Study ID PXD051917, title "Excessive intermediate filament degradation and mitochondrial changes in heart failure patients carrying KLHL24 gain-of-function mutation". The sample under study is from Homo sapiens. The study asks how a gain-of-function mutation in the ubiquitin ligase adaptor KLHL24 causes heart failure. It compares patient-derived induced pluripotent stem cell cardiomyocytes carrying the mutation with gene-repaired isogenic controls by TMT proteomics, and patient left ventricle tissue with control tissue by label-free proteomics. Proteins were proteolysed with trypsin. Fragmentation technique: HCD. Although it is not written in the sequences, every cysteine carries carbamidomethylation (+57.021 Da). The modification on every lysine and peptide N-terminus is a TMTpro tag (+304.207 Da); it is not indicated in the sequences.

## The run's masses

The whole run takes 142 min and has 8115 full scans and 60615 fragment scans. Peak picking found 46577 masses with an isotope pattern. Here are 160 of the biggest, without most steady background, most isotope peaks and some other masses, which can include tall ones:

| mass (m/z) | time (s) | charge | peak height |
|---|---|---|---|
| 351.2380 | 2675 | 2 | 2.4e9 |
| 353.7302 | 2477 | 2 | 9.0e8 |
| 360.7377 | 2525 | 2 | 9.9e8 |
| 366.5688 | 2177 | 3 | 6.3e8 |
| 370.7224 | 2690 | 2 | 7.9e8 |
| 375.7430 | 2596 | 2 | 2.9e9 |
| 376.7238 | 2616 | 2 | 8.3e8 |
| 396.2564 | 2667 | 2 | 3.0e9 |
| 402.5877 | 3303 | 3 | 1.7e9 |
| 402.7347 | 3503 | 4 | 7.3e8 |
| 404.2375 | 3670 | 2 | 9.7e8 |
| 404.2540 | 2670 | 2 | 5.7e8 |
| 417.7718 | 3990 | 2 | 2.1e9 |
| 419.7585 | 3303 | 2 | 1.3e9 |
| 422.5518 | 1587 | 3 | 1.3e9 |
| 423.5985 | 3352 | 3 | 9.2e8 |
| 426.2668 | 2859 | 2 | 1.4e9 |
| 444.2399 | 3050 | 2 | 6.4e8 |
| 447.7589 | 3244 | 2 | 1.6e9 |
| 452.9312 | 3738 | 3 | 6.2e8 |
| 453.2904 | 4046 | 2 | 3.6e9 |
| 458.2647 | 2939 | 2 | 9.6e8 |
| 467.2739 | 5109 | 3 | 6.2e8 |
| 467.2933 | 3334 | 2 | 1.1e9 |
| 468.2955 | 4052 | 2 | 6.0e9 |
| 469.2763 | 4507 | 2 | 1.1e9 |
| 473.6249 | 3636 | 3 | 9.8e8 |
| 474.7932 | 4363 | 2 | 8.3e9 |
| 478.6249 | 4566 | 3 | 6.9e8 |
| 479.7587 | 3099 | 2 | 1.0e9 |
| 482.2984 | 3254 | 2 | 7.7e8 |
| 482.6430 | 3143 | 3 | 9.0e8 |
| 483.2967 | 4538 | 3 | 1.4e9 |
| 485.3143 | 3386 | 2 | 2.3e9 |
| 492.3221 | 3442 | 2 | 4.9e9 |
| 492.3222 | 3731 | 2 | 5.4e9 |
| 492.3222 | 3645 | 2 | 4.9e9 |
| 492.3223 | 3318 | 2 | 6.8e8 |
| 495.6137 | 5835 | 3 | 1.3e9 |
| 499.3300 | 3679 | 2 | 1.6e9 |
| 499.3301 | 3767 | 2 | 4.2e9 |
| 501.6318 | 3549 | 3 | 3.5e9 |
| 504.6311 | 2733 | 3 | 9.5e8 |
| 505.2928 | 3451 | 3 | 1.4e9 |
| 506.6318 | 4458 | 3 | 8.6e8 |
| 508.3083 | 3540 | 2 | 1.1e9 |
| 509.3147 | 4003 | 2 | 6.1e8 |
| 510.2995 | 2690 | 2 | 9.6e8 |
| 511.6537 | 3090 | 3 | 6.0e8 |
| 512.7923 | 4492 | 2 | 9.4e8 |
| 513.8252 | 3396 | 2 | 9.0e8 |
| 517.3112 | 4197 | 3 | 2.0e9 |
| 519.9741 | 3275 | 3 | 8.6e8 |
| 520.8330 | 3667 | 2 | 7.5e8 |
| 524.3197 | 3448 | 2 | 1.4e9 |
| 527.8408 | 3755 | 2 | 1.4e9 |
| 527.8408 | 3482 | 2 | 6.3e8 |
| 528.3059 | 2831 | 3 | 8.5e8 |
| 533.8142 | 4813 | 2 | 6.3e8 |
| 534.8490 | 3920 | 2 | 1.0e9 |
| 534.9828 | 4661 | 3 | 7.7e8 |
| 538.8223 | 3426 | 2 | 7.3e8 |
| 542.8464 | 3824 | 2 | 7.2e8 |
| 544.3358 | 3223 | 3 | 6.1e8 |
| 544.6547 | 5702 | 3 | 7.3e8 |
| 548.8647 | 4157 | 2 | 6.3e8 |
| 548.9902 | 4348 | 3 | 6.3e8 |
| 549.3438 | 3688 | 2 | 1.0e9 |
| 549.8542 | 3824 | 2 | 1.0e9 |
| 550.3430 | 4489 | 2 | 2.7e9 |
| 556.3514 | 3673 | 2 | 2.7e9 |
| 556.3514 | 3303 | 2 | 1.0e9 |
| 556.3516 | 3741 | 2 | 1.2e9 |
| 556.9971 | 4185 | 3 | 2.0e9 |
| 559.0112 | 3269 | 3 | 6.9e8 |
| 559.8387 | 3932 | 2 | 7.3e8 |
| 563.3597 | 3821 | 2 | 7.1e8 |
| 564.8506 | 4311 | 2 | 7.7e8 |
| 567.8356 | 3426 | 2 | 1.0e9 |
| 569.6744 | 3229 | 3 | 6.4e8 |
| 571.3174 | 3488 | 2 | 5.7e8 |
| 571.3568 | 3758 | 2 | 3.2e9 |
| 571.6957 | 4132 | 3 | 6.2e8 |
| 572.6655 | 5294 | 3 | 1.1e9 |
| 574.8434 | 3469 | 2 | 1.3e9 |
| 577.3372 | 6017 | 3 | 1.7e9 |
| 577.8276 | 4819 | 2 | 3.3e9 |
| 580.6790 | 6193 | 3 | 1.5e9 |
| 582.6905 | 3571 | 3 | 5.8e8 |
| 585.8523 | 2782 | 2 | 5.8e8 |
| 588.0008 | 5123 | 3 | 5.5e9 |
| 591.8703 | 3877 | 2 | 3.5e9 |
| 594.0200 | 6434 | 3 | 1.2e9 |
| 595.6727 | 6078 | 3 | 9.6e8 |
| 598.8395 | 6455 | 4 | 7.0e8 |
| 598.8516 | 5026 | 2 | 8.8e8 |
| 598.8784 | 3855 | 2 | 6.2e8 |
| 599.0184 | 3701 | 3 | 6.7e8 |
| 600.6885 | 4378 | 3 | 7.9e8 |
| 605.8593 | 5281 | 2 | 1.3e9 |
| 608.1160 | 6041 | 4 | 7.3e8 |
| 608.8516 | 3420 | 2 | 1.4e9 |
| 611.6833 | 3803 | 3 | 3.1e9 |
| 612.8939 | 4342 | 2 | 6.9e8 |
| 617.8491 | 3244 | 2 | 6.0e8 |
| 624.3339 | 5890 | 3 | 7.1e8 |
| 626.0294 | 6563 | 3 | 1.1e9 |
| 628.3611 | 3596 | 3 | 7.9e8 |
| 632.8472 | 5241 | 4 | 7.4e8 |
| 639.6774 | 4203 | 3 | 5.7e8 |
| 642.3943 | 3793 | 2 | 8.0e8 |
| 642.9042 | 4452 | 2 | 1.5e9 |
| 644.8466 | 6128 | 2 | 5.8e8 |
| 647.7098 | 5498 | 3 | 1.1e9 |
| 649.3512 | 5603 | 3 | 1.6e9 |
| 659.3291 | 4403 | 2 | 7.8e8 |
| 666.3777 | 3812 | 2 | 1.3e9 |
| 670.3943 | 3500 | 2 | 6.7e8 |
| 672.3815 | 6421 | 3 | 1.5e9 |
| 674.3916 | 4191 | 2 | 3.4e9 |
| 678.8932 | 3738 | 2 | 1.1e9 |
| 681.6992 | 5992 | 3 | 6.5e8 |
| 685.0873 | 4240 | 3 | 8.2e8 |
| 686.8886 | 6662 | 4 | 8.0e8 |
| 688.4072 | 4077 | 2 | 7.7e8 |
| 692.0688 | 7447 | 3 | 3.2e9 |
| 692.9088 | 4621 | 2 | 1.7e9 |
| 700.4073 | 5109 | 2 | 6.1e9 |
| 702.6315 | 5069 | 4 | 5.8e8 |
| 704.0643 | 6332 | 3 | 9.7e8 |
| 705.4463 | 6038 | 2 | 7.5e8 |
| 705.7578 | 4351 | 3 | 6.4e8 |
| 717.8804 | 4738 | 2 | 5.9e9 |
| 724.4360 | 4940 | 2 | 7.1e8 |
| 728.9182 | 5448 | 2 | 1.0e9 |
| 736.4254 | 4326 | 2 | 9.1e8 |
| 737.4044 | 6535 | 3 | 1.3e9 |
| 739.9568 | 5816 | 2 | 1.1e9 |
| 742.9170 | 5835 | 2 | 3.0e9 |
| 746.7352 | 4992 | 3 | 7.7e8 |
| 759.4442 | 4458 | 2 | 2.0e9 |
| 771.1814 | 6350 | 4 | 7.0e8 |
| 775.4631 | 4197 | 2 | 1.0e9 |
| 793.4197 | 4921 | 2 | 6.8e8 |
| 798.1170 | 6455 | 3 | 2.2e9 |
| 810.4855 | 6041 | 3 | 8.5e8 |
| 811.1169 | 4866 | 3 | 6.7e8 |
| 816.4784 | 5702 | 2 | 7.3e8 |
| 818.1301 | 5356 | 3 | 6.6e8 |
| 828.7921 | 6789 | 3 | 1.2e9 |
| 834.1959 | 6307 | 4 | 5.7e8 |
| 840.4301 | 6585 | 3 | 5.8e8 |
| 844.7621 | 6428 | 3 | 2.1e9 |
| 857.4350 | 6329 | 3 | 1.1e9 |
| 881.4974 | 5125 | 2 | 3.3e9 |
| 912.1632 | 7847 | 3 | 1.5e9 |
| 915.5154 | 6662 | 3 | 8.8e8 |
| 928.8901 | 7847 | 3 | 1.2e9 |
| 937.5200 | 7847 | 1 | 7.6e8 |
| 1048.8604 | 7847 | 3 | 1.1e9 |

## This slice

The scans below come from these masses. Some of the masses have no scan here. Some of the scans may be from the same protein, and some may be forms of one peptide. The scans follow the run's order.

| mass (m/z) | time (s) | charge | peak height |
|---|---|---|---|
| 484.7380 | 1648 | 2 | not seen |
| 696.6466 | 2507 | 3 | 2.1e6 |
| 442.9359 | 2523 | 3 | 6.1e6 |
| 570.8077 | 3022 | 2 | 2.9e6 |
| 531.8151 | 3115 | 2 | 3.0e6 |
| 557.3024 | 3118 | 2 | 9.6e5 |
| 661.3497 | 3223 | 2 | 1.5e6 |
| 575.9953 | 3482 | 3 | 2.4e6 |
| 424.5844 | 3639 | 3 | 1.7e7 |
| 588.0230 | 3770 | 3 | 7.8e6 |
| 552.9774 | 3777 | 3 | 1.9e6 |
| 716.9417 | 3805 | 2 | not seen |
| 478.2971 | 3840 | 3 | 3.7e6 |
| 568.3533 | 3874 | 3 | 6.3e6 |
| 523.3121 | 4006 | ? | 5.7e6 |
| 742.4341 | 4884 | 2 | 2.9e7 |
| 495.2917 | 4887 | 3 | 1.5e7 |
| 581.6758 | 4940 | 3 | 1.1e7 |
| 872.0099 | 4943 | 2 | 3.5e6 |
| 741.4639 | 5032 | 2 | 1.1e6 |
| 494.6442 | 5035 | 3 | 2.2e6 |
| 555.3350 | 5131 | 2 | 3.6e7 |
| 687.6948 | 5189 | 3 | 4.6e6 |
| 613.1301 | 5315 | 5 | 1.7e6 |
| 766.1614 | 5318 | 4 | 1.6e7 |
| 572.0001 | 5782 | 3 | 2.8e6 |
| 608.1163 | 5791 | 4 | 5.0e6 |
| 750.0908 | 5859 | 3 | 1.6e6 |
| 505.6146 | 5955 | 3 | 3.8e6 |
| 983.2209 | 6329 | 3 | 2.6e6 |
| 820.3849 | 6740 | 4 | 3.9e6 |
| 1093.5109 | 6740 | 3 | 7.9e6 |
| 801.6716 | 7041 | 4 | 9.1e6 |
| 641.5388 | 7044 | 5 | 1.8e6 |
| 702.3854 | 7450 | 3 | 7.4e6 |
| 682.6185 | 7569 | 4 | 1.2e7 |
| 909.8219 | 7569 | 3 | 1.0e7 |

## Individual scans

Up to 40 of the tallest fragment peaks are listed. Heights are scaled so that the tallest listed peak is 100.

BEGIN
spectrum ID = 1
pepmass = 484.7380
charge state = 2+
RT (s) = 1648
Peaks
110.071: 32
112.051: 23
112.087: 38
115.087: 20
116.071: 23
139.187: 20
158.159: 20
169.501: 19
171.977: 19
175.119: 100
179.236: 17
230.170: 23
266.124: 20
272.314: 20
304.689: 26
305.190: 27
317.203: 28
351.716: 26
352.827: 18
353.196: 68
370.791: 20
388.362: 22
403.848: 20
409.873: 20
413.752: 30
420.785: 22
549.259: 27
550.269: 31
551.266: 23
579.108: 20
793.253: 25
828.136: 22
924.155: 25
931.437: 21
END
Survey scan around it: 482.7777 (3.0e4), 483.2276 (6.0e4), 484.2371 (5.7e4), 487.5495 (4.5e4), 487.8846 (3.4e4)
Marked peaks: none
Top hit: unknown

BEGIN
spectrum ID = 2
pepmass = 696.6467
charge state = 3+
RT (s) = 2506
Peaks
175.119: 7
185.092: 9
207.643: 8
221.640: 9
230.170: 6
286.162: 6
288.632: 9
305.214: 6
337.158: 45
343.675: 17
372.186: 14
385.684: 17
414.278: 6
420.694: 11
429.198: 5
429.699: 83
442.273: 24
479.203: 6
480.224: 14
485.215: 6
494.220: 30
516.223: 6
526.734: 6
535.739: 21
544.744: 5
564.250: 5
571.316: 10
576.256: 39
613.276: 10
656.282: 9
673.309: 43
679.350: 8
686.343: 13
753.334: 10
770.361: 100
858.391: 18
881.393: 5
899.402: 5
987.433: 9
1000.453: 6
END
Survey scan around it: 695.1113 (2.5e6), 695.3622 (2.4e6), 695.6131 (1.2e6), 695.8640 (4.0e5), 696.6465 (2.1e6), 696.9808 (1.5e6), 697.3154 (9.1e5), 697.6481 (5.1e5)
Marked peaks:
- 175.119: y1+
- 185.092: int. PS
- 221.640: b1++
- 286.162: b2++
- 288.632: y5++
- 305.214: cleaved tag
- 337.158: y6++
- 343.675: b3++
- 372.186: b4++
- 385.684: y7++
- 414.278: a1+
- 420.694: b5-H2O++
- 429.198: int. TTEP
- 429.699: b5++
- 442.273: b1+
- 479.203: y4+
- 485.215: b6-H2O++
- 494.220: b6++
- 535.739: b7-H2O++
- 544.744: b7++
- 571.316: b2+
- 576.256: y5+
- 656.282: y6-NH3+
- 673.309: y6+
- 686.343: b3+
- 753.334: y7-NH3+
- 770.361: y7+
- 858.391: b5+
- 881.393: y8-H2O+
- 899.402: y8+
- 987.433: b6+
- 1000.453: y9+
Top hit: HEDGDETTEPPPSGCR - very high

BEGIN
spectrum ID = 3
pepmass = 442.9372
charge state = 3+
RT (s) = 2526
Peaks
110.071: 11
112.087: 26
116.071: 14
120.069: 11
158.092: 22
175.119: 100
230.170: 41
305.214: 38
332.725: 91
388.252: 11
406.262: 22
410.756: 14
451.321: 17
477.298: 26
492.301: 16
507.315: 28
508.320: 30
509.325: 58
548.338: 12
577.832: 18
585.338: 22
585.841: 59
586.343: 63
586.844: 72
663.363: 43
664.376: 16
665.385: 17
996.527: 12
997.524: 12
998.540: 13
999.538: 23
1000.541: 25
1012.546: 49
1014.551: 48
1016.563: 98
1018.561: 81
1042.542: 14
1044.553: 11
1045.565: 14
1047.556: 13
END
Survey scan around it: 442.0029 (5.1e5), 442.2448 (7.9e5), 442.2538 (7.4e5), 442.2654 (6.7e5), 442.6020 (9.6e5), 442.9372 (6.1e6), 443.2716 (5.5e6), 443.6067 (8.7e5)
Marked peaks:
- 112.087: immonium R-NH3
- 158.092: y1-NH3+
- 175.119: y1+
- 305.214: cleaved tag
- 332.725: y3++
- 406.262: b1+
- 477.298: b2+
- 548.338: b3+
- 663.363: b4+
Top hit: TAADGKR - very high

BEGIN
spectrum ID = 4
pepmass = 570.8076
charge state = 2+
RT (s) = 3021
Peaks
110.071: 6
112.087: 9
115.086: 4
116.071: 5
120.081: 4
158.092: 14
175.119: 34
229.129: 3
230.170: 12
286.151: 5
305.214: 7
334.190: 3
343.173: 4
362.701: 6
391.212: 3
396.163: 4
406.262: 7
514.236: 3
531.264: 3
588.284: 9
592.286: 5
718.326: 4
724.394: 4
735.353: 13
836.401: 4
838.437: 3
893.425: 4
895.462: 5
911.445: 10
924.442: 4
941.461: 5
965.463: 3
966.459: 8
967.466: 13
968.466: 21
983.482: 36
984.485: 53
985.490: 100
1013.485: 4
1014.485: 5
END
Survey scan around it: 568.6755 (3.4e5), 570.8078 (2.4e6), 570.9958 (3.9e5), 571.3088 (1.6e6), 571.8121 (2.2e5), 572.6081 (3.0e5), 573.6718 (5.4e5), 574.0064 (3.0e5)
Marked peaks:
- 112.087: immonium R-NH3
- 120.081: immonium F
- 158.092: y1-NH3+
- 175.119: y1+
- 229.129: y2-NH3+
- 286.151: y3-NH3+
- 305.214: cleaved tag
- 343.173: y4-NH3+
- 406.262: b1+
- 514.236: y7-NH3+
- 531.264: y7+
- 588.284: y8+
- 718.326: y9-NH3+
- 724.394: b5+
- 735.353: y9+
- 838.437: b7+
- 895.462: b8+
Top hit: TFGGGGGGAR - very high

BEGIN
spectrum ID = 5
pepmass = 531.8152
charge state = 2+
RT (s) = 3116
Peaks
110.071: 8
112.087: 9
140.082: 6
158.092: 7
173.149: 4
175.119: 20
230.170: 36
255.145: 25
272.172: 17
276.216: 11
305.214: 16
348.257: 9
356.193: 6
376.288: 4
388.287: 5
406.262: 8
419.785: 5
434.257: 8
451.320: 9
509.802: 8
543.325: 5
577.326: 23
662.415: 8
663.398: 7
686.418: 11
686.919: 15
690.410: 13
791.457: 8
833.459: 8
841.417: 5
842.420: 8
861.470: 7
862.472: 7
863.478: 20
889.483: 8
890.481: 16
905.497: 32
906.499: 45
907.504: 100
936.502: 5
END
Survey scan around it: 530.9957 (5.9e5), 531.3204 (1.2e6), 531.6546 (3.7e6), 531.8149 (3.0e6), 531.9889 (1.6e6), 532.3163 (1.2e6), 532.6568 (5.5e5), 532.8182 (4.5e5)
Marked peaks:
- 112.087: immonium R-NH3
- 158.092: y1-NH3+
- 175.119: y1+
- 255.145: y2-NH3+
- 272.172: y2+
- 305.214: cleaved tag
- 356.193: y3-NH3+
- 406.262: b1+
- 543.325: y5+
- 577.326: b3+
- 662.415: a4+
- 690.410: b4+
- 791.457: b5+
Top hit: TNGITPR - very high

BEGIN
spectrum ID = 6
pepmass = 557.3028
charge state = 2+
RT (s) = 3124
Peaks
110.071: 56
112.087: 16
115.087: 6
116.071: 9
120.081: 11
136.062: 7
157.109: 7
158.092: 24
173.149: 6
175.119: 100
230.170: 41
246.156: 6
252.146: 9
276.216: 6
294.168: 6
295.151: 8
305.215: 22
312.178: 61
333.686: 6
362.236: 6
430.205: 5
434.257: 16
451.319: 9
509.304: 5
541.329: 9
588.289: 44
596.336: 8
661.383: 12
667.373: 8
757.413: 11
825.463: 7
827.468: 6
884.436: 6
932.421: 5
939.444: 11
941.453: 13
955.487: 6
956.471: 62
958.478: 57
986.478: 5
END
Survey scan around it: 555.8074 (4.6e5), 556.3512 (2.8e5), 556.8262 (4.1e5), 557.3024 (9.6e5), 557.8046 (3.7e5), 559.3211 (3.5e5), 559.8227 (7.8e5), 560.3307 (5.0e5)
Marked peaks:
- 112.087: immonium R-NH3
- 120.081: immonium F
- 157.109: y1-H2O+
- 158.092: y1-NH3+
- 175.119: y1+
- 246.156: y2+
- 305.215: cleaved tag
- 362.236: b1+
- 430.205: y4-NH3+
- 509.304: b2+
- 596.336: b3+
- 667.373: b4+
Top hit: GFSANSAR - very high

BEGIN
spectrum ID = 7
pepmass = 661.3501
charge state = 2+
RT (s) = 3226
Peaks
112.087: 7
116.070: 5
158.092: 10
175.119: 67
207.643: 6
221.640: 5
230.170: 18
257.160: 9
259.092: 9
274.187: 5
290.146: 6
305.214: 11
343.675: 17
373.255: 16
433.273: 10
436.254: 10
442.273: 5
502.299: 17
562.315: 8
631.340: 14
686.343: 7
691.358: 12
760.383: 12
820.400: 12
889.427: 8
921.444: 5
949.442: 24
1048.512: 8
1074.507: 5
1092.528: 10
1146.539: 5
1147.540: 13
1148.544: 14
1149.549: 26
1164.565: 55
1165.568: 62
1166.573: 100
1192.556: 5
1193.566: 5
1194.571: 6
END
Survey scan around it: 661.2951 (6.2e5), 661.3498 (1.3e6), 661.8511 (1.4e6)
Marked peaks:
- 112.087: immonium R-NH3
- 158.092: y1-NH3+
- 175.119: y1+
- 257.160: y2-NH3+
- 274.187: y2+
- 305.214: cleaved tag
- 373.255: y3+
- 433.273: b1+
- 502.299: y4+
- 562.315: b2+
- 631.340: y5+
- 691.358: b3+
- 760.383: y6+
- 820.400: b4+
- 889.427: y7+
- 921.444: a5+
- 949.442: b5+
- 1048.512: b6+
Top hit: QEEEEVVR - very high

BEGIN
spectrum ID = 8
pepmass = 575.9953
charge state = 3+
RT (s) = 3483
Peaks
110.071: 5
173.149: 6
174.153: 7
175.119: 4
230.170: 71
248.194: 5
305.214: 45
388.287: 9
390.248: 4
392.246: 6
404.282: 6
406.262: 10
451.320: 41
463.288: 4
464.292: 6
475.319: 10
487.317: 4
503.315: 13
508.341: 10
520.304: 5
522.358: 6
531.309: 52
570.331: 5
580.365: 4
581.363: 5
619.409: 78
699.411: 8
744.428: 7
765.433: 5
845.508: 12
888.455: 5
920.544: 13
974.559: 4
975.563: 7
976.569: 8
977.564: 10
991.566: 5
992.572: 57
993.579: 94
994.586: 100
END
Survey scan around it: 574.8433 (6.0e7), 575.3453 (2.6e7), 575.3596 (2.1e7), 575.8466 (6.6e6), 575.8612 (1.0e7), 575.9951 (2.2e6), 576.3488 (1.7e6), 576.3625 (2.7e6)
Marked peaks:
- 305.214: cleaved tag
- 392.246: b1+
- 451.320: y1+
- 508.341: y2+
- 520.304: b2+
- 570.331: precursor-NH3+++
- 888.455: b6-H2O+
Top hit: SQNQGSLAQGK - high

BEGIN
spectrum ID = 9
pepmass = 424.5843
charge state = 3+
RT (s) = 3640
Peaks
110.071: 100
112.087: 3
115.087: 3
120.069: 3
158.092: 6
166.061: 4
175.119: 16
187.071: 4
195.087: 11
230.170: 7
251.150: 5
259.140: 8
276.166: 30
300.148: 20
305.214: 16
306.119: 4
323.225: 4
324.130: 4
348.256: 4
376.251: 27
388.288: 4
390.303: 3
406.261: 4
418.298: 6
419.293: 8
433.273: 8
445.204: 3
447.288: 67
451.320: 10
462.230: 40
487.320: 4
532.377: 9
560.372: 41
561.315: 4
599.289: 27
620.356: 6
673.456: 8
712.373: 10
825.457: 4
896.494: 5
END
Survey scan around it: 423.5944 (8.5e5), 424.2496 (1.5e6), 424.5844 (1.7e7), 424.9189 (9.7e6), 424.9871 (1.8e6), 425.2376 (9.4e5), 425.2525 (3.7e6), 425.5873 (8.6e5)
Marked peaks:
- 110.071: immonium H
- 112.087: immonium R-NH3
- 158.092: y1-NH3+
- 175.119: y1+
- 187.071: int. GE
- 195.087: int. HG
- 251.150: int. LH
- 259.140: y2-NH3+
- 276.166: y2+
- 300.148: y5++
- 305.214: cleaved tag
- 306.119: int. HGE-H2O
- 324.130: int. HGE
- 348.256: a1+
- 376.251: b1+
- 419.293: a2+
- 445.204: y4-NH3+
- 447.288: b2+
- 462.230: y4+
- 532.377: a3+
- 560.372: b3+
- 599.289: y5+
- 673.456: b4+
- 712.373: y6+
- 825.457: y7+
- 896.494: y8+
Top hit: AALLHGETR - very high

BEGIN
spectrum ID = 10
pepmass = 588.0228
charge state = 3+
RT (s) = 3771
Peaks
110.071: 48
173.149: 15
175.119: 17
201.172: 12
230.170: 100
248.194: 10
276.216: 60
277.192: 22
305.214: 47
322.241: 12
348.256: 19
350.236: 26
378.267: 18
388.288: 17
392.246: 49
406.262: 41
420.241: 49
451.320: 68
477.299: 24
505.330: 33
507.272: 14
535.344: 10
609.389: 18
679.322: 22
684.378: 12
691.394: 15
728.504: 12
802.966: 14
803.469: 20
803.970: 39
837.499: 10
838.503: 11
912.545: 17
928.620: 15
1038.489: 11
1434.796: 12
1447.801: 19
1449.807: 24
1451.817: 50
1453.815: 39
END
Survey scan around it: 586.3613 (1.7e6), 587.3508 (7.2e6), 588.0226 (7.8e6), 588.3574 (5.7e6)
Marked peaks:
- 305.214: cleaved tag
- 392.246: b1+
- 451.320: y1+
- 507.272: b2+
- 679.322: b4+
Top hit: SDGDSIKK - high

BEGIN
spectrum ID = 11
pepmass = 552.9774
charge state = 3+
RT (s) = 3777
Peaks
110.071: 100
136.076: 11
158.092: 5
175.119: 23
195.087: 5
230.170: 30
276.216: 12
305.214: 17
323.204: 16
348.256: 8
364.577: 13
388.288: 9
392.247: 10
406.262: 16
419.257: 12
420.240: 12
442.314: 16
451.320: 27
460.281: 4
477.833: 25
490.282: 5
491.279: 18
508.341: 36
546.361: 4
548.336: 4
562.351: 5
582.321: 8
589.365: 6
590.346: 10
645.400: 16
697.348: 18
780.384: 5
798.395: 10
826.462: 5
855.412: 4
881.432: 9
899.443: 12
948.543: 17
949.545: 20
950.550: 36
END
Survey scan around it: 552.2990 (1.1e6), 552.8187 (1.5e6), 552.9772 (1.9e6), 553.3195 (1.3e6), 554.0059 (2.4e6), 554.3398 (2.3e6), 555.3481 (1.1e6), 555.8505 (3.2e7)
Marked peaks:
- 110.071: immonium H
- 136.076: immonium Y
- 195.087: int. HG
- 305.214: cleaved tag
- 323.204: y3++
- 419.257: b1+
- 451.320: y1+
- 508.341: y2+
- 582.321: b2+
- 645.400: y3+
- 697.348: b3+
- 780.384: b4-H2O+
- 798.395: b4+
- 881.432: b5-H2O+
- 899.443: b5+
Top hit: NYDTTIHGK - very high

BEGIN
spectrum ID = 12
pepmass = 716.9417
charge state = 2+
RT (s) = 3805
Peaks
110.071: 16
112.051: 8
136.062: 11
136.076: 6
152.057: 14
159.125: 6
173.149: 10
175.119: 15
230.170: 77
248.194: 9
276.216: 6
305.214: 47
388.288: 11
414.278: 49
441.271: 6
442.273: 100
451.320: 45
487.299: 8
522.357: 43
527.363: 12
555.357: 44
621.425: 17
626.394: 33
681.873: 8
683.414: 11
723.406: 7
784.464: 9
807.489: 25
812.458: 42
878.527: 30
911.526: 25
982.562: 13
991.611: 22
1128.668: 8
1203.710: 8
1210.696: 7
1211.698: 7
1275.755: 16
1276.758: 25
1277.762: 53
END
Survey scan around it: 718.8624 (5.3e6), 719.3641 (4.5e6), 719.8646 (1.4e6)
Marked peaks:
- 110.071: immonium H
- 305.214: cleaved tag
- 414.278: a1+
- 442.273: b1+
- 451.320: y1+
- 487.299: y7-H2O++
- 522.357: y2+
- 527.363: a2+
- 555.357: b2+
- 621.425: y3+
- 626.394: b3+
- 683.414: b4+
- 784.464: a5+
- 807.489: y5+
- 812.458: b5+
- 878.527: y6+
- 911.526: b6+
- 982.562: b7+
- 991.611: y7+
Top hit: HLAGEVAK - very high

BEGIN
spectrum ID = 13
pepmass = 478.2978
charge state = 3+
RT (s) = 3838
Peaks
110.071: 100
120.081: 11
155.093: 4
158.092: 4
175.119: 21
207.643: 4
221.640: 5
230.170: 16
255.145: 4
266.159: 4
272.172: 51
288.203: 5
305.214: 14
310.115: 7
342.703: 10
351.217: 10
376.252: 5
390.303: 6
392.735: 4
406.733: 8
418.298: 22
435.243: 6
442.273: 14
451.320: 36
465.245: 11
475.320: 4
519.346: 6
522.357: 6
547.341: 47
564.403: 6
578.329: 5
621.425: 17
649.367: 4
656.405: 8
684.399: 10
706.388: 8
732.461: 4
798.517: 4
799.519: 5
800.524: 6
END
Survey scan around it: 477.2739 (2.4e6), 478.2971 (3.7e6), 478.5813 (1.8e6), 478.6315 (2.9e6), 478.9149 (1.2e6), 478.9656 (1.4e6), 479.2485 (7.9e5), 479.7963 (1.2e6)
Marked peaks:
- 110.071: immonium H
- 305.214: cleaved tag
- 342.703: b3++
- 390.303: a1+
- 406.733: b4++
- 418.298: b1+
- 435.243: b5++
- 451.320: y1+
- 519.346: a2+
- 547.341: b2+
- 564.403: y2+
- 621.425: y3+
- 656.405: a3+
- 684.399: b3+
- 732.461: y4-NH3+
Top hit: LEHQGIK - high; else HLAGEVAK - very low
More than one peptide fits the precursor and some of the fragments.

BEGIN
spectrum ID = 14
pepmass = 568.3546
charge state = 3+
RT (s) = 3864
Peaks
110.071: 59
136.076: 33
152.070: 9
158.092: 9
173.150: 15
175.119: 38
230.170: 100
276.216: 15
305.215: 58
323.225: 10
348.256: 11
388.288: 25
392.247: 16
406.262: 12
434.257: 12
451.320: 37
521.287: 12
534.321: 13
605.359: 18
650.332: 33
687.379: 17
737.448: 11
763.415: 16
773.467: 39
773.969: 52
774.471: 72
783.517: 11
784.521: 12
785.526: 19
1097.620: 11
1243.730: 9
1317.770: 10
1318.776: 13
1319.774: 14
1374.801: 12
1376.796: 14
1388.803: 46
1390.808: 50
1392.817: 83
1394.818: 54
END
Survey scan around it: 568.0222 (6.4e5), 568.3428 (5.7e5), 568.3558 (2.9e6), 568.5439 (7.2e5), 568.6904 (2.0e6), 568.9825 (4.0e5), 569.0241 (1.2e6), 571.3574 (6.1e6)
Marked peaks:
- 305.215: cleaved tag
- 392.247: b1+
- 451.320: y1+
- 521.287: b2+
- 650.332: b3+
- 763.415: b4+
Top hit: SEEIGKK - low; else SEEVAKK - very low
More than one peptide fits the precursor and some of the fragments.

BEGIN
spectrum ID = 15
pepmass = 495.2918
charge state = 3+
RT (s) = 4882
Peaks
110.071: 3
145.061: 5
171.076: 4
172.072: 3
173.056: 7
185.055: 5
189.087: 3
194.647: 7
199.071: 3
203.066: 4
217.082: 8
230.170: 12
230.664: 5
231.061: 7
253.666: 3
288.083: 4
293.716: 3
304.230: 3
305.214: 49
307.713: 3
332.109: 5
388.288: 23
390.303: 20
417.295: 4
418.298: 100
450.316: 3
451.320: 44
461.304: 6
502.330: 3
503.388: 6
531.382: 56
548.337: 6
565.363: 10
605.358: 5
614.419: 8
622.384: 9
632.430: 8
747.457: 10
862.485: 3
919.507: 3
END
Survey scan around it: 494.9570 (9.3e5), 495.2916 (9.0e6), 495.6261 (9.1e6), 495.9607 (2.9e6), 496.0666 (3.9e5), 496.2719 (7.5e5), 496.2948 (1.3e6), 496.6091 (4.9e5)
Marked peaks:
- 145.061: int. DG-CO
- 172.072: int. GN
- 173.056: int. DG
- 189.087: int. TD-CO
- 199.071: int. TD-H2O
- 203.066: int. DD-CO
- 217.082: int. TD
- 231.061: int. DD
- 288.083: int. DDG
- 305.214: cleaved tag
- 332.109: int. TDD
- 390.303: a1+
- 418.298: b1+
- 451.320: y1+
- 503.388: a2+
- 531.382: b2+
- 548.337: y2-NH3+
- 565.363: y2+
- 605.358: y3-NH3+
- 614.419: b3-H2O+
- 622.384: y3+
- 632.430: b3+
- 747.457: b4+
- 862.485: b5+
- 919.507: b6+
Top hit: LLTDDGNK - very high

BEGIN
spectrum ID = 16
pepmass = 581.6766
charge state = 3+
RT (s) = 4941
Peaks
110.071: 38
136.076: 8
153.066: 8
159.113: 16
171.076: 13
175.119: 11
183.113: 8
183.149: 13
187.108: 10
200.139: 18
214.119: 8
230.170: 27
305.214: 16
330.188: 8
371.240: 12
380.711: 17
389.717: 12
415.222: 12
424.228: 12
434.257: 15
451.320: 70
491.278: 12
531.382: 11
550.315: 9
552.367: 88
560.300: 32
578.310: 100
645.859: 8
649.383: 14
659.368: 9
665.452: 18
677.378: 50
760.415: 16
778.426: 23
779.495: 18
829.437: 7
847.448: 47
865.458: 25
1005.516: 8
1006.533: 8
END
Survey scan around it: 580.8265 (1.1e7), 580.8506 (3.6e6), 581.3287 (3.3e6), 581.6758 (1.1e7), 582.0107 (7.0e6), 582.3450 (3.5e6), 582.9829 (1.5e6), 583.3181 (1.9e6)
Marked peaks:
- 159.113: int. SV-CO
- 187.108: int. SV
- 214.119: int. VN
- 305.214: cleaved tag
- 434.257: b1+
- 451.320: y1+
- 491.278: b2+
- 550.315: a3+
- 552.367: y2+
- 560.300: b3-H2O+
- 578.310: b3+
- 649.383: a4+
- 659.368: b4-H2O+
- 665.452: y3+
- 677.378: b4+
- 760.415: b5-H2O+
- 778.426: b5+
- 779.495: y4+
- 847.448: b6-H2O+
- 865.458: b6+
Top hit: EGSVTSVNLTK - very high

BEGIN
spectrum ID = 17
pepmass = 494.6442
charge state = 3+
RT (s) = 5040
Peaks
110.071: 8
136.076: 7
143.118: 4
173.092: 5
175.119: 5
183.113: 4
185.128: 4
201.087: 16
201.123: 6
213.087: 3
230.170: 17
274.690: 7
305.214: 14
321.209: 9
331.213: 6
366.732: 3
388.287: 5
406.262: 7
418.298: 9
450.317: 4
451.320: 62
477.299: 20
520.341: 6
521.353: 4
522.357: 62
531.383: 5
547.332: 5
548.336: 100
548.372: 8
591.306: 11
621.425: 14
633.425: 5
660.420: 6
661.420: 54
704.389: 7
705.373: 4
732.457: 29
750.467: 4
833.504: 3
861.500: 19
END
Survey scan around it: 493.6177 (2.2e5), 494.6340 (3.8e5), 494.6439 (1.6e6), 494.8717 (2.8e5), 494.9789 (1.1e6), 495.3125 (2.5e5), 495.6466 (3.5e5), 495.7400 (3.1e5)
Marked peaks:
- 173.092: int. AE-CO
- 185.128: int. AI
- 201.087: int. AE
- 305.214: cleaved tag
- 366.732: y4-H2O++
- 406.262: b1+
- 451.320: y1+
- 477.299: b2+
- 520.341: a3+
- 522.357: y2+
- 548.336: b3+
- 621.425: y3+
- 633.425: a4+
- 661.420: b4+
- 732.457: b5+
- 750.467: y4+
- 833.504: a6+
- 861.500: b6+
Top hit: TAAIAEVAK - very high

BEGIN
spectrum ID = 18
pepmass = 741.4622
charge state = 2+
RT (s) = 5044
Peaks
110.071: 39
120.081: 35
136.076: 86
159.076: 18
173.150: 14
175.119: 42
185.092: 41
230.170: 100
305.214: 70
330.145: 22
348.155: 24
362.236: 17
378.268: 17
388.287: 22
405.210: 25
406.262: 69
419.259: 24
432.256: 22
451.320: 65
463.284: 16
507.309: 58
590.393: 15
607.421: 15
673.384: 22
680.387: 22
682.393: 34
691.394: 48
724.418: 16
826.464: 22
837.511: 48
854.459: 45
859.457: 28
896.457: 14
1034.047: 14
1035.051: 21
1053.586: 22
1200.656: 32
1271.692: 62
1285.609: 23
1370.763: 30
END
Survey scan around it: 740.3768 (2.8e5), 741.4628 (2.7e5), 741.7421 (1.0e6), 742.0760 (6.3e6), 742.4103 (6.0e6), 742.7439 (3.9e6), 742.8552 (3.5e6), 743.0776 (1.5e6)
Marked peaks:
- 305.214: cleaved tag
- 378.268: a1+
- 406.262: b1+
- 451.320: y1+
Top hit: TAAIAEVAK - low; else ASANARKR - very low
More than one peptide fits the precursor and some of the fragments.

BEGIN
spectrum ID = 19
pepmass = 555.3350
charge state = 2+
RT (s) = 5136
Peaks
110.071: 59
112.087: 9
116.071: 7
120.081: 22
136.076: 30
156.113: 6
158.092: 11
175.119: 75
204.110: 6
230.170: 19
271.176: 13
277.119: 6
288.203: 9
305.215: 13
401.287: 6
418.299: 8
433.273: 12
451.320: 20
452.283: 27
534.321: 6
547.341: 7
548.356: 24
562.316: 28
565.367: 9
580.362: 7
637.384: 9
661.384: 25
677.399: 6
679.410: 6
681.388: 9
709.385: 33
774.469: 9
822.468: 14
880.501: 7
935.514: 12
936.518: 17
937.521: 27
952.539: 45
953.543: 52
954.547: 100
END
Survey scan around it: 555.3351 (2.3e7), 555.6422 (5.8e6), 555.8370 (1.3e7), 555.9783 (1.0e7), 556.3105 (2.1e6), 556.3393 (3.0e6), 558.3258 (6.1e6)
Marked peaks:
- 112.087: immonium R-NH3
- 120.081: immonium F
- 158.092: y1-NH3+
- 175.119: y1+
- 271.176: y2-NH3+
- 288.203: y2+
- 305.215: cleaved tag
- 401.287: y3+
- 433.273: b2+
- 534.321: a3+
- 548.356: y4+
- 562.316: b3+
- 677.399: y5+
- 681.388: a4+
- 709.385: b4+
- 822.468: b5+
Top hit: GAEFLLR - very high

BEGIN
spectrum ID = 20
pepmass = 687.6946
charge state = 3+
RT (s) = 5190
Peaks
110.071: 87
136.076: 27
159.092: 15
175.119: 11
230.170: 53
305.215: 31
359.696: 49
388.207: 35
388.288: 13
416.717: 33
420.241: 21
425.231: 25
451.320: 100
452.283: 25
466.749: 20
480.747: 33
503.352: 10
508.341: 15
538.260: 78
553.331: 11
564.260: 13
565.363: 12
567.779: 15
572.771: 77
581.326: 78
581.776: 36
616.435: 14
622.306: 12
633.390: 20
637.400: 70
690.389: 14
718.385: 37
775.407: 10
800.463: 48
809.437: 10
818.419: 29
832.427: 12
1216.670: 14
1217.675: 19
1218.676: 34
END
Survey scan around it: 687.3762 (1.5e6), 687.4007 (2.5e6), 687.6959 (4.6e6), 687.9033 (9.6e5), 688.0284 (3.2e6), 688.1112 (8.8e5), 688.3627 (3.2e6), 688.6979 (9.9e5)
Marked peaks:
- 110.071: immonium H
- 136.076: immonium Y
- 159.092: immonium W
- 305.215: cleaved tag
- 359.696: b3++
- 388.207: b4++
- 416.717: b5++
- 451.320: y1+
- 452.283: b1+
- 480.747: b6++
- 538.260: b7++
- 553.331: a2+
- 572.771: b8-H2O++
- 581.326: b2+
- 581.776: b8++
- 622.306: b9-H2O++
- 637.400: y2+
- 690.389: a3+
- 718.385: b3+
- 775.407: b4+
- 800.463: y3+
- 832.427: b5+
Top hit: FEHGGQDSVYWK - very high

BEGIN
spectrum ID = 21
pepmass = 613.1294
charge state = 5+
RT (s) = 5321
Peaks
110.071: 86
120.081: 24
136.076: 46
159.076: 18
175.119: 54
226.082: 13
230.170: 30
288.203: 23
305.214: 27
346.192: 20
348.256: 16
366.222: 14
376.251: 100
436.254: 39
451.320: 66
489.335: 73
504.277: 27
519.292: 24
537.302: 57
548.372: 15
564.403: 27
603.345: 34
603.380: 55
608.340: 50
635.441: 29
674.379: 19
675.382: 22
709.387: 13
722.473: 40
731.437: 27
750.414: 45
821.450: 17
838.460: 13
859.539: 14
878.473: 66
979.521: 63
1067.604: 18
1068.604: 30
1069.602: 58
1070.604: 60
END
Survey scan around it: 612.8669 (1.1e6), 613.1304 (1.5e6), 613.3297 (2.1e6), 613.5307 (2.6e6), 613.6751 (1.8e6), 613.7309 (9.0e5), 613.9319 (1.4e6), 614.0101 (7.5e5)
Marked peaks:
- 110.071: immonium H
- 305.214: cleaved tag
- 436.254: b1+
- 451.320: y1+
- 519.292: b2-H2O+
- 537.302: b2+
- 564.403: y2+
- 608.340: b3+
- 635.441: y3+
- 709.387: b4+
- 722.473: y4+
- 859.539: y5+
Top hit: MTATGSGENSTVAEHLIAQHSAIK - high

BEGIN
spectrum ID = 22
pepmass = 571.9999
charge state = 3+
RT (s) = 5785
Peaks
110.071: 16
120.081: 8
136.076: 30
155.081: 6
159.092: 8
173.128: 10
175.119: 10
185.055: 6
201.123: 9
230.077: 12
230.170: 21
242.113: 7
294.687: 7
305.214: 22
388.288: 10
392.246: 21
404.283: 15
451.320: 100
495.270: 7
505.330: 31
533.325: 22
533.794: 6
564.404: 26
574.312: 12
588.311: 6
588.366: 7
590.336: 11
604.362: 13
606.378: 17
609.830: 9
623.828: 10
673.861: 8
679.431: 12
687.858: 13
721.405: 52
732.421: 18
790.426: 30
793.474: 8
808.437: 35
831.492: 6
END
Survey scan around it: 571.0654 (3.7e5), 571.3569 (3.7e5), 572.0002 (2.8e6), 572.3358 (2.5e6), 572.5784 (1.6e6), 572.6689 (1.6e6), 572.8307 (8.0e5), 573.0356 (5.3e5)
Marked peaks:
- 173.128: int. SL-CO
- 201.123: int. SL
- 230.077: int. ND
- 305.214: cleaved tag
- 392.246: b1+
- 451.320: y1+
- 505.330: b2+
- 564.404: y2+
- 588.366: b3-H2O+
- 606.378: b3+
- 679.431: y3+
- 721.405: b4+
- 790.426: b5-H2O+
- 793.474: y4+
- 808.437: b5+
Top hit: SLTDSLNDIK - very high

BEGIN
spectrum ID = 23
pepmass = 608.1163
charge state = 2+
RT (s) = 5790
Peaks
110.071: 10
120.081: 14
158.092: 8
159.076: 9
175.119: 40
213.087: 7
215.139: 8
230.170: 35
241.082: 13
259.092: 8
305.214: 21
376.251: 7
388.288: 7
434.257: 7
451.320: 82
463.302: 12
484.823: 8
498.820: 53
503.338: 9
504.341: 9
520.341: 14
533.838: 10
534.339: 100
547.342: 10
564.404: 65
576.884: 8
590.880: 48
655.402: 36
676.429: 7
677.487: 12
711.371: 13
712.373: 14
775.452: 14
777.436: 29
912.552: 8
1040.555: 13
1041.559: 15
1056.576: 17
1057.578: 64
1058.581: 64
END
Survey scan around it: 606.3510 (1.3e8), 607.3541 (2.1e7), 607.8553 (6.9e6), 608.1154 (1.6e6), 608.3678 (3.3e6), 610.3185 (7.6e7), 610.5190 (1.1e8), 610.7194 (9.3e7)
Marked peaks: none
Top hit: not identified

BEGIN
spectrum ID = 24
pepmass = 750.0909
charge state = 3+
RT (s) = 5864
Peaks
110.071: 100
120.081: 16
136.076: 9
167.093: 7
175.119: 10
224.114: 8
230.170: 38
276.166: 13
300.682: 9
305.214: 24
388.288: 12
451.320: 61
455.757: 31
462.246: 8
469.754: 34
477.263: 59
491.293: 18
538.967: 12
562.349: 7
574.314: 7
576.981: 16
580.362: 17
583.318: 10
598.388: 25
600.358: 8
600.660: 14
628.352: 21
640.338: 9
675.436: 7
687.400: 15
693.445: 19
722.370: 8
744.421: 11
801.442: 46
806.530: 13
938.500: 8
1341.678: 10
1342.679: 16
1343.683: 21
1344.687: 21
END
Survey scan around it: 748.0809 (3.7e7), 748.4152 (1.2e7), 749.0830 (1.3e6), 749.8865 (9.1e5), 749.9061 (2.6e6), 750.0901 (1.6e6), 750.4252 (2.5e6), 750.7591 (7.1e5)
Marked peaks:
- 110.071: immonium H
- 136.076: immonium Y
- 305.214: cleaved tag
- 451.320: y1+
- 462.246: int. PIGGH
- 469.754: b7++
- 477.263: b2+
- 562.349: y2-H2O+
- 574.314: b3+
- 580.362: y2+
- 583.318: b9++
- 640.338: b10++
- 675.436: y3-H2O+
- 687.400: b4+
- 693.445: y3+
- 744.421: b5+
- 801.442: b6+
- 806.530: y4+
- 938.500: b7+
Top hit: GDPIGGHINNYLLEK - very high

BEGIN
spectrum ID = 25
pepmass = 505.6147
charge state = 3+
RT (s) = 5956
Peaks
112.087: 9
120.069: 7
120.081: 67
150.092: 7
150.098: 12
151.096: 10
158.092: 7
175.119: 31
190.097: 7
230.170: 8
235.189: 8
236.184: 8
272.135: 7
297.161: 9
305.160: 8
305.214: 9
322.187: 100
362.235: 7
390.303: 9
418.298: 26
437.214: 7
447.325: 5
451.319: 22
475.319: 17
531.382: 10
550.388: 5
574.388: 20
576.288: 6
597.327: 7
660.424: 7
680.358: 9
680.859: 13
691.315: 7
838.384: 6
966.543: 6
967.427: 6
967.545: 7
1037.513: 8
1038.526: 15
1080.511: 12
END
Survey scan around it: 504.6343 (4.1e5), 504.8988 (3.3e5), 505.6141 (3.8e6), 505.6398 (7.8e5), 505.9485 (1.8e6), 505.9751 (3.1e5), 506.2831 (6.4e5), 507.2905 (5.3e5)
Marked peaks:
- 112.087: immonium R-NH3
- 120.081: immonium F
- 158.092: y1-NH3+
- 175.119: y1+
- 272.135: int. DR
- 297.161: y4++
- 305.160: y2-NH3+
- 305.214: cleaved tag
- 322.187: y2+
- 390.303: a1+
- 418.298: b1+
- 437.214: y3+
- 531.382: b2+
- 576.288: y4-NH3+
- 597.327: b7++
- 660.424: b3+
- 691.315: y5-NH3+
- 838.384: y6-NH3+
- 967.427: y7-NH3+
- 1080.511: y8-NH3+
Top hit: ILEFDRDFR - very high

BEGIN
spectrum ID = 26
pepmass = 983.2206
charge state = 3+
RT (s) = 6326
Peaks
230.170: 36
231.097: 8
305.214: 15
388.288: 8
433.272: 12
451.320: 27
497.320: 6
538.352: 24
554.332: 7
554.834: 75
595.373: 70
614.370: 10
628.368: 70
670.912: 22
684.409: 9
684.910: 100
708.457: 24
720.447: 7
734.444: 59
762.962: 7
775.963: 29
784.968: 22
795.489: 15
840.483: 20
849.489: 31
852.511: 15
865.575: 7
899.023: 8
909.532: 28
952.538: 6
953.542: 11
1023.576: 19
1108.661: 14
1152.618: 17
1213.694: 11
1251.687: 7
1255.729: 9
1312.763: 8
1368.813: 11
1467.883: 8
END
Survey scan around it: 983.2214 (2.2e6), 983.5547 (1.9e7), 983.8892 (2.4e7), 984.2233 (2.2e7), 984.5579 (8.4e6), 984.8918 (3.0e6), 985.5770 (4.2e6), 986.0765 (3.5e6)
Marked peaks: none
Top hit: unidentified

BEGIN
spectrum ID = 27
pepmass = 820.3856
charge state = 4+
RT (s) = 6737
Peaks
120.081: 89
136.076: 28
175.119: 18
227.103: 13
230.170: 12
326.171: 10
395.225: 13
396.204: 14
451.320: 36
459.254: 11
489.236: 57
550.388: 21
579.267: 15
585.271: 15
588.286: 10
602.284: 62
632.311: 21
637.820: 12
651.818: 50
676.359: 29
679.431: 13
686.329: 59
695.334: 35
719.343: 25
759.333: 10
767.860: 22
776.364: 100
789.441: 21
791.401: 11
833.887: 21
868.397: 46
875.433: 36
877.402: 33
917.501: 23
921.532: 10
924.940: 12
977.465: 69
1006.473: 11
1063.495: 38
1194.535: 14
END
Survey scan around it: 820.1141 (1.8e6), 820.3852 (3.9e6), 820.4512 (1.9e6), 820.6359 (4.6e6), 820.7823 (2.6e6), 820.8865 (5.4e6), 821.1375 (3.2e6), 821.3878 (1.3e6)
Marked peaks:
- 120.081: immonium F
- 136.076: immonium Y
- 175.119: y1+
- 227.103: int. PE
- 326.171: int. PEV
- 396.204: b4++
- 489.236: b6++
- 602.284: b8++
- 632.311: y6+
- 651.818: b9++
- 686.329: b10-H2O++
- 695.334: b10++
- 719.343: y7+
- 759.333: y8-NH3+
- 767.860: b11-H2O++
- 776.364: y8+
- 791.401: b4+
- 833.887: b12++
- 868.397: b13-H2O++
- 875.433: y9+
- 877.402: b13++
- 924.940: b14-H2O++
- 977.465: b6+
- 1006.473: y10+
- 1063.495: y11+
- 1194.535: y12+
Top hit: FSHDADPEVSYNSIFAMGMVGSGTNNAR - very high
Likely co-fragmented peptide: ENQLQLSCFINQEVK, 3+, precursor 820.11. Ions: y1+ 451.320, y2+ 550.388, b3+ 676.359, y3+ 679.431, b4+ 789.441, b5+ 917.501, y5+ 921.532

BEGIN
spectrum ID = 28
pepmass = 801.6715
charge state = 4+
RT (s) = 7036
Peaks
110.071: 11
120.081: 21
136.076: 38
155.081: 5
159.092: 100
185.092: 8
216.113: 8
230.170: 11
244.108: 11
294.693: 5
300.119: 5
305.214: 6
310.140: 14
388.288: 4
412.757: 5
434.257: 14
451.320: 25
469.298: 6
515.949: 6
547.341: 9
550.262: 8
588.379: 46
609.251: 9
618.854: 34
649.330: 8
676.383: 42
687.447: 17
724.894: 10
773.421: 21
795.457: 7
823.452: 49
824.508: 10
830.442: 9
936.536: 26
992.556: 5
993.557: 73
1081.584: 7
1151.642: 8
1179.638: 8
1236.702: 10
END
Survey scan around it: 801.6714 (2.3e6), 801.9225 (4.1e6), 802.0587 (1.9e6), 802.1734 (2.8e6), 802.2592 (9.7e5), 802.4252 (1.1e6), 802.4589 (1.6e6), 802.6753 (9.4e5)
Marked peaks:
- 110.071: immonium H
- 120.081: immonium F
- 136.076: immonium Y
- 155.081: int. GP
- 159.092: immonium W
- 185.092: int. PS
- 216.113: int. GW-CO
- 244.108: int. GW
- 294.693: y2++
- 300.119: int. DPS
- 305.214: cleaved tag
- 310.140: int. PPD
- 412.757: y4++
- 434.257: b1+
- 451.320: y1+
- 469.298: y5++
- 515.949: y11+++
- 547.341: b2+
- 550.262: int. PSDIH
- 588.379: y2+
- 609.251: int. PPDPSD
- 618.854: y8++
- 649.330: int. PSDIHV
- 676.383: b3+
- 687.447: y3+
- 724.894: y10++
- 773.421: y11++
- 795.457: a4+
- 823.452: b4+
- 824.508: y4+
- 830.442: y13++
- 936.536: b5+
- 993.557: b6+
- 1151.642: a7+
- 1179.638: b7+
- 1236.702: y8+
Top hit: ELEFLGWYTTGGPPDPSDIHVHK - very high

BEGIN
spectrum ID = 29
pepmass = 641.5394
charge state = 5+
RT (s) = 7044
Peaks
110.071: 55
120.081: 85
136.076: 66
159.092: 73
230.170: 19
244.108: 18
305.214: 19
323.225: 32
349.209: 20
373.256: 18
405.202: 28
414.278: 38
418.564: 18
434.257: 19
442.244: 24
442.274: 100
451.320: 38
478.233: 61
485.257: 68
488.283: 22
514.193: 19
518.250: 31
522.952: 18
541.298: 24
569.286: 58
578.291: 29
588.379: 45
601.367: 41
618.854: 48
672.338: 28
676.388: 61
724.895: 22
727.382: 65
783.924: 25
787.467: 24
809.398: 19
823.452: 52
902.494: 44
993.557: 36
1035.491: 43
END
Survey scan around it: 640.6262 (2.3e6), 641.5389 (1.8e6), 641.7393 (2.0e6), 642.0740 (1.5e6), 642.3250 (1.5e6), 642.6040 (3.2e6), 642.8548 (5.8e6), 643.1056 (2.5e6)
The same neutral mass as scan 28, at another charge and at about the same time. Shared peaks include that scan's b1+, b3+, b4+, b6+, y1+, y2+, y8++ and y10++.
Marked peaks:
- 110.071: immonium H
- 120.081: immonium F
- 136.076: immonium Y
- 159.092: immonium W
- 305.214: cleaved tag
- 434.257: b1+
- 451.320: y1+
- 588.379: y2+
- 618.854: y8++
- 676.388: b3+
- 724.895: y10++
- 823.452: b4+
- 993.557: b6+
Top hit: ELEFLGWYTTGGPPDPSDIHVHK - high

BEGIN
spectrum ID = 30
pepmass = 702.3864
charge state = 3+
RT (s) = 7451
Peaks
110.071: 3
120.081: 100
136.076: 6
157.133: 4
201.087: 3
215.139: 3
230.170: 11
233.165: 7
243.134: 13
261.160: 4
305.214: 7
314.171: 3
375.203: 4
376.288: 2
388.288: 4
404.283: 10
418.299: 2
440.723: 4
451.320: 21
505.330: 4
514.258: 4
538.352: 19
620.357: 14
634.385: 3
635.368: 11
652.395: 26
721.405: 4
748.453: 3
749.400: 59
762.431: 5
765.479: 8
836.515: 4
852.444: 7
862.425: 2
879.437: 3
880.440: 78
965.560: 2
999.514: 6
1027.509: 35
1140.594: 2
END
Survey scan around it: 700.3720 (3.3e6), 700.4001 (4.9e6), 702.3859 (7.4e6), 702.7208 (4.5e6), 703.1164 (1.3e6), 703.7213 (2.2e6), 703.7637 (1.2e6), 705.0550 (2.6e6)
Marked peaks:
- 120.081: immonium F
- 201.087: int. EA
- 215.139: int. LE-CO
- 233.165: int. FL-CO
- 243.134: int. LE
- 261.160: int. FL
- 305.214: cleaved tag
- 314.171: int. LEA
- 376.288: a1+
- 404.283: b1+
- 451.320: y1+
- 505.330: b2+
- 538.352: y2+
- 620.357: b3+
- 634.385: y3-H2O+
- 635.368: y3-NH3+
- 652.395: y3+
- 721.405: a4+
- 748.453: y4-NH3+
- 749.400: b4+
- 765.479: y4+
- 836.515: y5+
- 852.444: a5+
- 862.425: b5-H2O+
- 880.440: b5+
- 965.560: y6+
- 999.514: a6+
- 1027.509: b6+
- 1140.594: b7+
Top hit: VTDEMFLEALNSK - very high

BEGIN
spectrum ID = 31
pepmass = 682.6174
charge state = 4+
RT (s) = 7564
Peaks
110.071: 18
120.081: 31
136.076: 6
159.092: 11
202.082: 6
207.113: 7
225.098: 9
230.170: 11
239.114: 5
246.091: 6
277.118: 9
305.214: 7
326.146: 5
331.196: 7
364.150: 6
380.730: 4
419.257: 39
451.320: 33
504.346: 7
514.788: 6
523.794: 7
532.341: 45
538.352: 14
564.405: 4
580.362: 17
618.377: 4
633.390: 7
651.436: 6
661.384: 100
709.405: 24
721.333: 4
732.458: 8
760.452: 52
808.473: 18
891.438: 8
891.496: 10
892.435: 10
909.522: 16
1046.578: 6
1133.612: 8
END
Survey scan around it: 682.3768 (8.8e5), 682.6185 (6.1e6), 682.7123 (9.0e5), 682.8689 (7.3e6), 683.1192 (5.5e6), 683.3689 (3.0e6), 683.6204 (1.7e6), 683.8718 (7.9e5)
Marked peaks:
- 110.071: immonium H
- 120.081: immonium F
- 202.082: int. NS
- 225.098: int. SH
- 239.114: int. HT
- 246.091: int. MN
- 277.118: int. FE
- 305.214: cleaved tag
- 326.146: int. SHT
- 364.150: int. SFE
- 419.257: b1+
- 451.320: y1+
- 504.346: a2+
- 514.788: y6-H2O++
- 523.794: y6++
- 532.341: b2+
- 580.362: y2+
- 633.390: a3+
- 661.384: b3+
- 709.405: y3+
- 732.458: a4+
- 760.452: b4+
- 808.473: y4+
- 891.496: b5+
- 909.522: y5+
- 1046.578: y6+
- 1133.612: y7+
Top hit: NIEVMNSFELLSHTVEEK - very high

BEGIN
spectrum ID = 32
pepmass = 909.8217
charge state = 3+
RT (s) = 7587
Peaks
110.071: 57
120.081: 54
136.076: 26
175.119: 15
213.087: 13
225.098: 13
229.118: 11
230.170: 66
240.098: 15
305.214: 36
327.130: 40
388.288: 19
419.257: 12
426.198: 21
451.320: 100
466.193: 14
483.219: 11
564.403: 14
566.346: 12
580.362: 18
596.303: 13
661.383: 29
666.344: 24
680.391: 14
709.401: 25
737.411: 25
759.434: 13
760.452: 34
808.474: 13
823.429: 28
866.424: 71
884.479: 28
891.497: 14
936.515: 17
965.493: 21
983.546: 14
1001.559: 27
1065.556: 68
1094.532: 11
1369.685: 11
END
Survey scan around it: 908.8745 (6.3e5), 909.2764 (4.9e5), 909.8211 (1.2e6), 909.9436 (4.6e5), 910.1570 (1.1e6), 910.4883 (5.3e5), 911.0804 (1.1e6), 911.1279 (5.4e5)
The same neutral mass as scan 31, at another charge and at about the same time. Shared peaks include that scan's b1+, b3+, b4+, b5+, y1+, y2+, y3+ and y4+.
Marked peaks:
- 110.071: immonium H
- 120.081: immonium F
- 225.098: int. SH
- 229.118: int. EV
- 305.214: cleaved tag
- 419.257: b1+
- 451.320: y1+
- 580.362: y2+
- 661.383: b3+
- 680.391: y9++
- 709.401: y3+
- 760.452: b4+
- 808.474: y4+
- 891.497: b5+
Top hit: NIEVMNSFELLSHTVEEK - very high

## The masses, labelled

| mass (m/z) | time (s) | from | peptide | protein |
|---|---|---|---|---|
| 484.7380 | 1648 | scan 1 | unknown | - |
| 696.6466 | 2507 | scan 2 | HEDGDETTEPPPSGCR | FHOD3 |
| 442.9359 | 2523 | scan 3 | TAADGKR | FHOD3 |
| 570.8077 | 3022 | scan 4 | TFGGGGGGAR | TDRD3 |
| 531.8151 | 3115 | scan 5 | TNGITPR | PYGB (or a close relative) |
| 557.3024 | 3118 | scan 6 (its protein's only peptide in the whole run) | GFSANSAR | KRT6A (or a close relative) (rests on one peptide) |
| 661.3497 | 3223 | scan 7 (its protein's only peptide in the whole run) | QEEEEVVR | YTHDF1 (rests on one peptide) |
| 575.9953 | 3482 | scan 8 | SQNQGSLAQGK | INPP5F |
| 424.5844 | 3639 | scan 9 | AALLHGETR | RPP30 |
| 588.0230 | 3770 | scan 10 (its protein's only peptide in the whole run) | SDGDSIKK | CPSF2 (rests on one peptide) |
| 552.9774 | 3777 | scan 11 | NYDTTIHGK | MYO1D |
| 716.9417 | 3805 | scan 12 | HLAGEVAK | PSMD2 |
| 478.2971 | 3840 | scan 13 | LEHQGIK | - |
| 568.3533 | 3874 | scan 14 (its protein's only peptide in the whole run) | SEEIGKK (uncertain) | SMAP2, if the peptide is right (rests on one peptide) |
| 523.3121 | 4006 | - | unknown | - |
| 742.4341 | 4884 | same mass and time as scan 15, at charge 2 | LLTDDGNK | PSMD2 |
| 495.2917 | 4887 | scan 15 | LLTDDGNK | PSMD2 |
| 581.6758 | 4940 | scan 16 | EGSVTSVNLTK | ACY1 |
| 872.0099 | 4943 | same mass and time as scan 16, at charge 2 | EGSVTSVNLTK | ACY1 |
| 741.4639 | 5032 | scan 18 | TAAIAEVAK (uncertain) | TDRD3, if the peptide is right |
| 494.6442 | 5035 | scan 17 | TAAIAEVAK | TDRD3 |
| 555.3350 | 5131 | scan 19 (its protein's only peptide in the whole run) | GAEFLLR | CACNG6 (rests on one peptide) |
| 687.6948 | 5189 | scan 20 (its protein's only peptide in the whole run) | FEHGGQDSVYWK | FBXO2 (rests on one peptide) |
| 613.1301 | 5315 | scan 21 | MTATGSGENSTVAEHLIAQHSAIK | COPS6 |
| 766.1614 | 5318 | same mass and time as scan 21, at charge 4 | MTATGSGENSTVAEHLIAQHSAIK | COPS6 |
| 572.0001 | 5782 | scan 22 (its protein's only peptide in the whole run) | SLTDSLNDIK | LIN9 (rests on one peptide) |
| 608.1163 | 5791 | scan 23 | unknown | - |
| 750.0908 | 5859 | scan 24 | GDPIGGHINNYLLEK | MYO1D |
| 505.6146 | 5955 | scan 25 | ILEFDRDFR | MYO1D |
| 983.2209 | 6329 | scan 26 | unknown | - |
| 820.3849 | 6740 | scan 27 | FSHDADPEVSYNSIFAMGMVGSGTNNAR | PSMD2 |
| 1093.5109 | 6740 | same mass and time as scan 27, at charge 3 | FSHDADPEVSYNSIFAMGMVGSGTNNAR | PSMD2 |
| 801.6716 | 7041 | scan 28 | ELEFLGWYTTGGPPDPSDIHVHK | COPS6 |
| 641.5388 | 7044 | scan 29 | ELEFLGWYTTGGPPDPSDIHVHK | COPS6 |
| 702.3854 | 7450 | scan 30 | VTDEMFLEALNSK | MYO1D |
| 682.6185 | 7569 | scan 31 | NIEVMNSFELLSHTVEEK | COPS6 |
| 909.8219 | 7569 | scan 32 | NIEVMNSFELLSHTVEEK | COPS6 |

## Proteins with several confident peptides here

- Scans 2 and 3: 2 peptides of FH1/FH2 domain-containing protein 3 (FHOD3, Q2V2M9). These scans cover residues 324-339 and 949-955 of its 1422 residues.
- Scans 4 and 17: 2 peptides of Tudor domain-containing protein 3 (TDRD3, Q9H7E2). These scans cover residues 135-143 and 149-158 of its 651 residues. Scan 18 may belong here too.
- Scans 11, 24, 25 and 30: 4 peptides of Unconventional myosin-Id (MYO1D, O94832). These scans cover residues 174-188, 367-375, 466-478 and 496-504 of its 1006 residues.
- Scans 12, 15 and 27: 3 peptides of 26S proteasome non-ATPase regulatory subunit 2 (PSMD2, Q13200). These scans cover residues 161-168, 390-397 and 713-740 of its 908 residues.
- Scans 21, 28, 29, 31 and 32: 3 peptides of COP9 signalosome complex subunit 6 (COPS6, Q7L5N1). These scans cover residues 80-97, 118-140 and 206-229 of its 327 residues.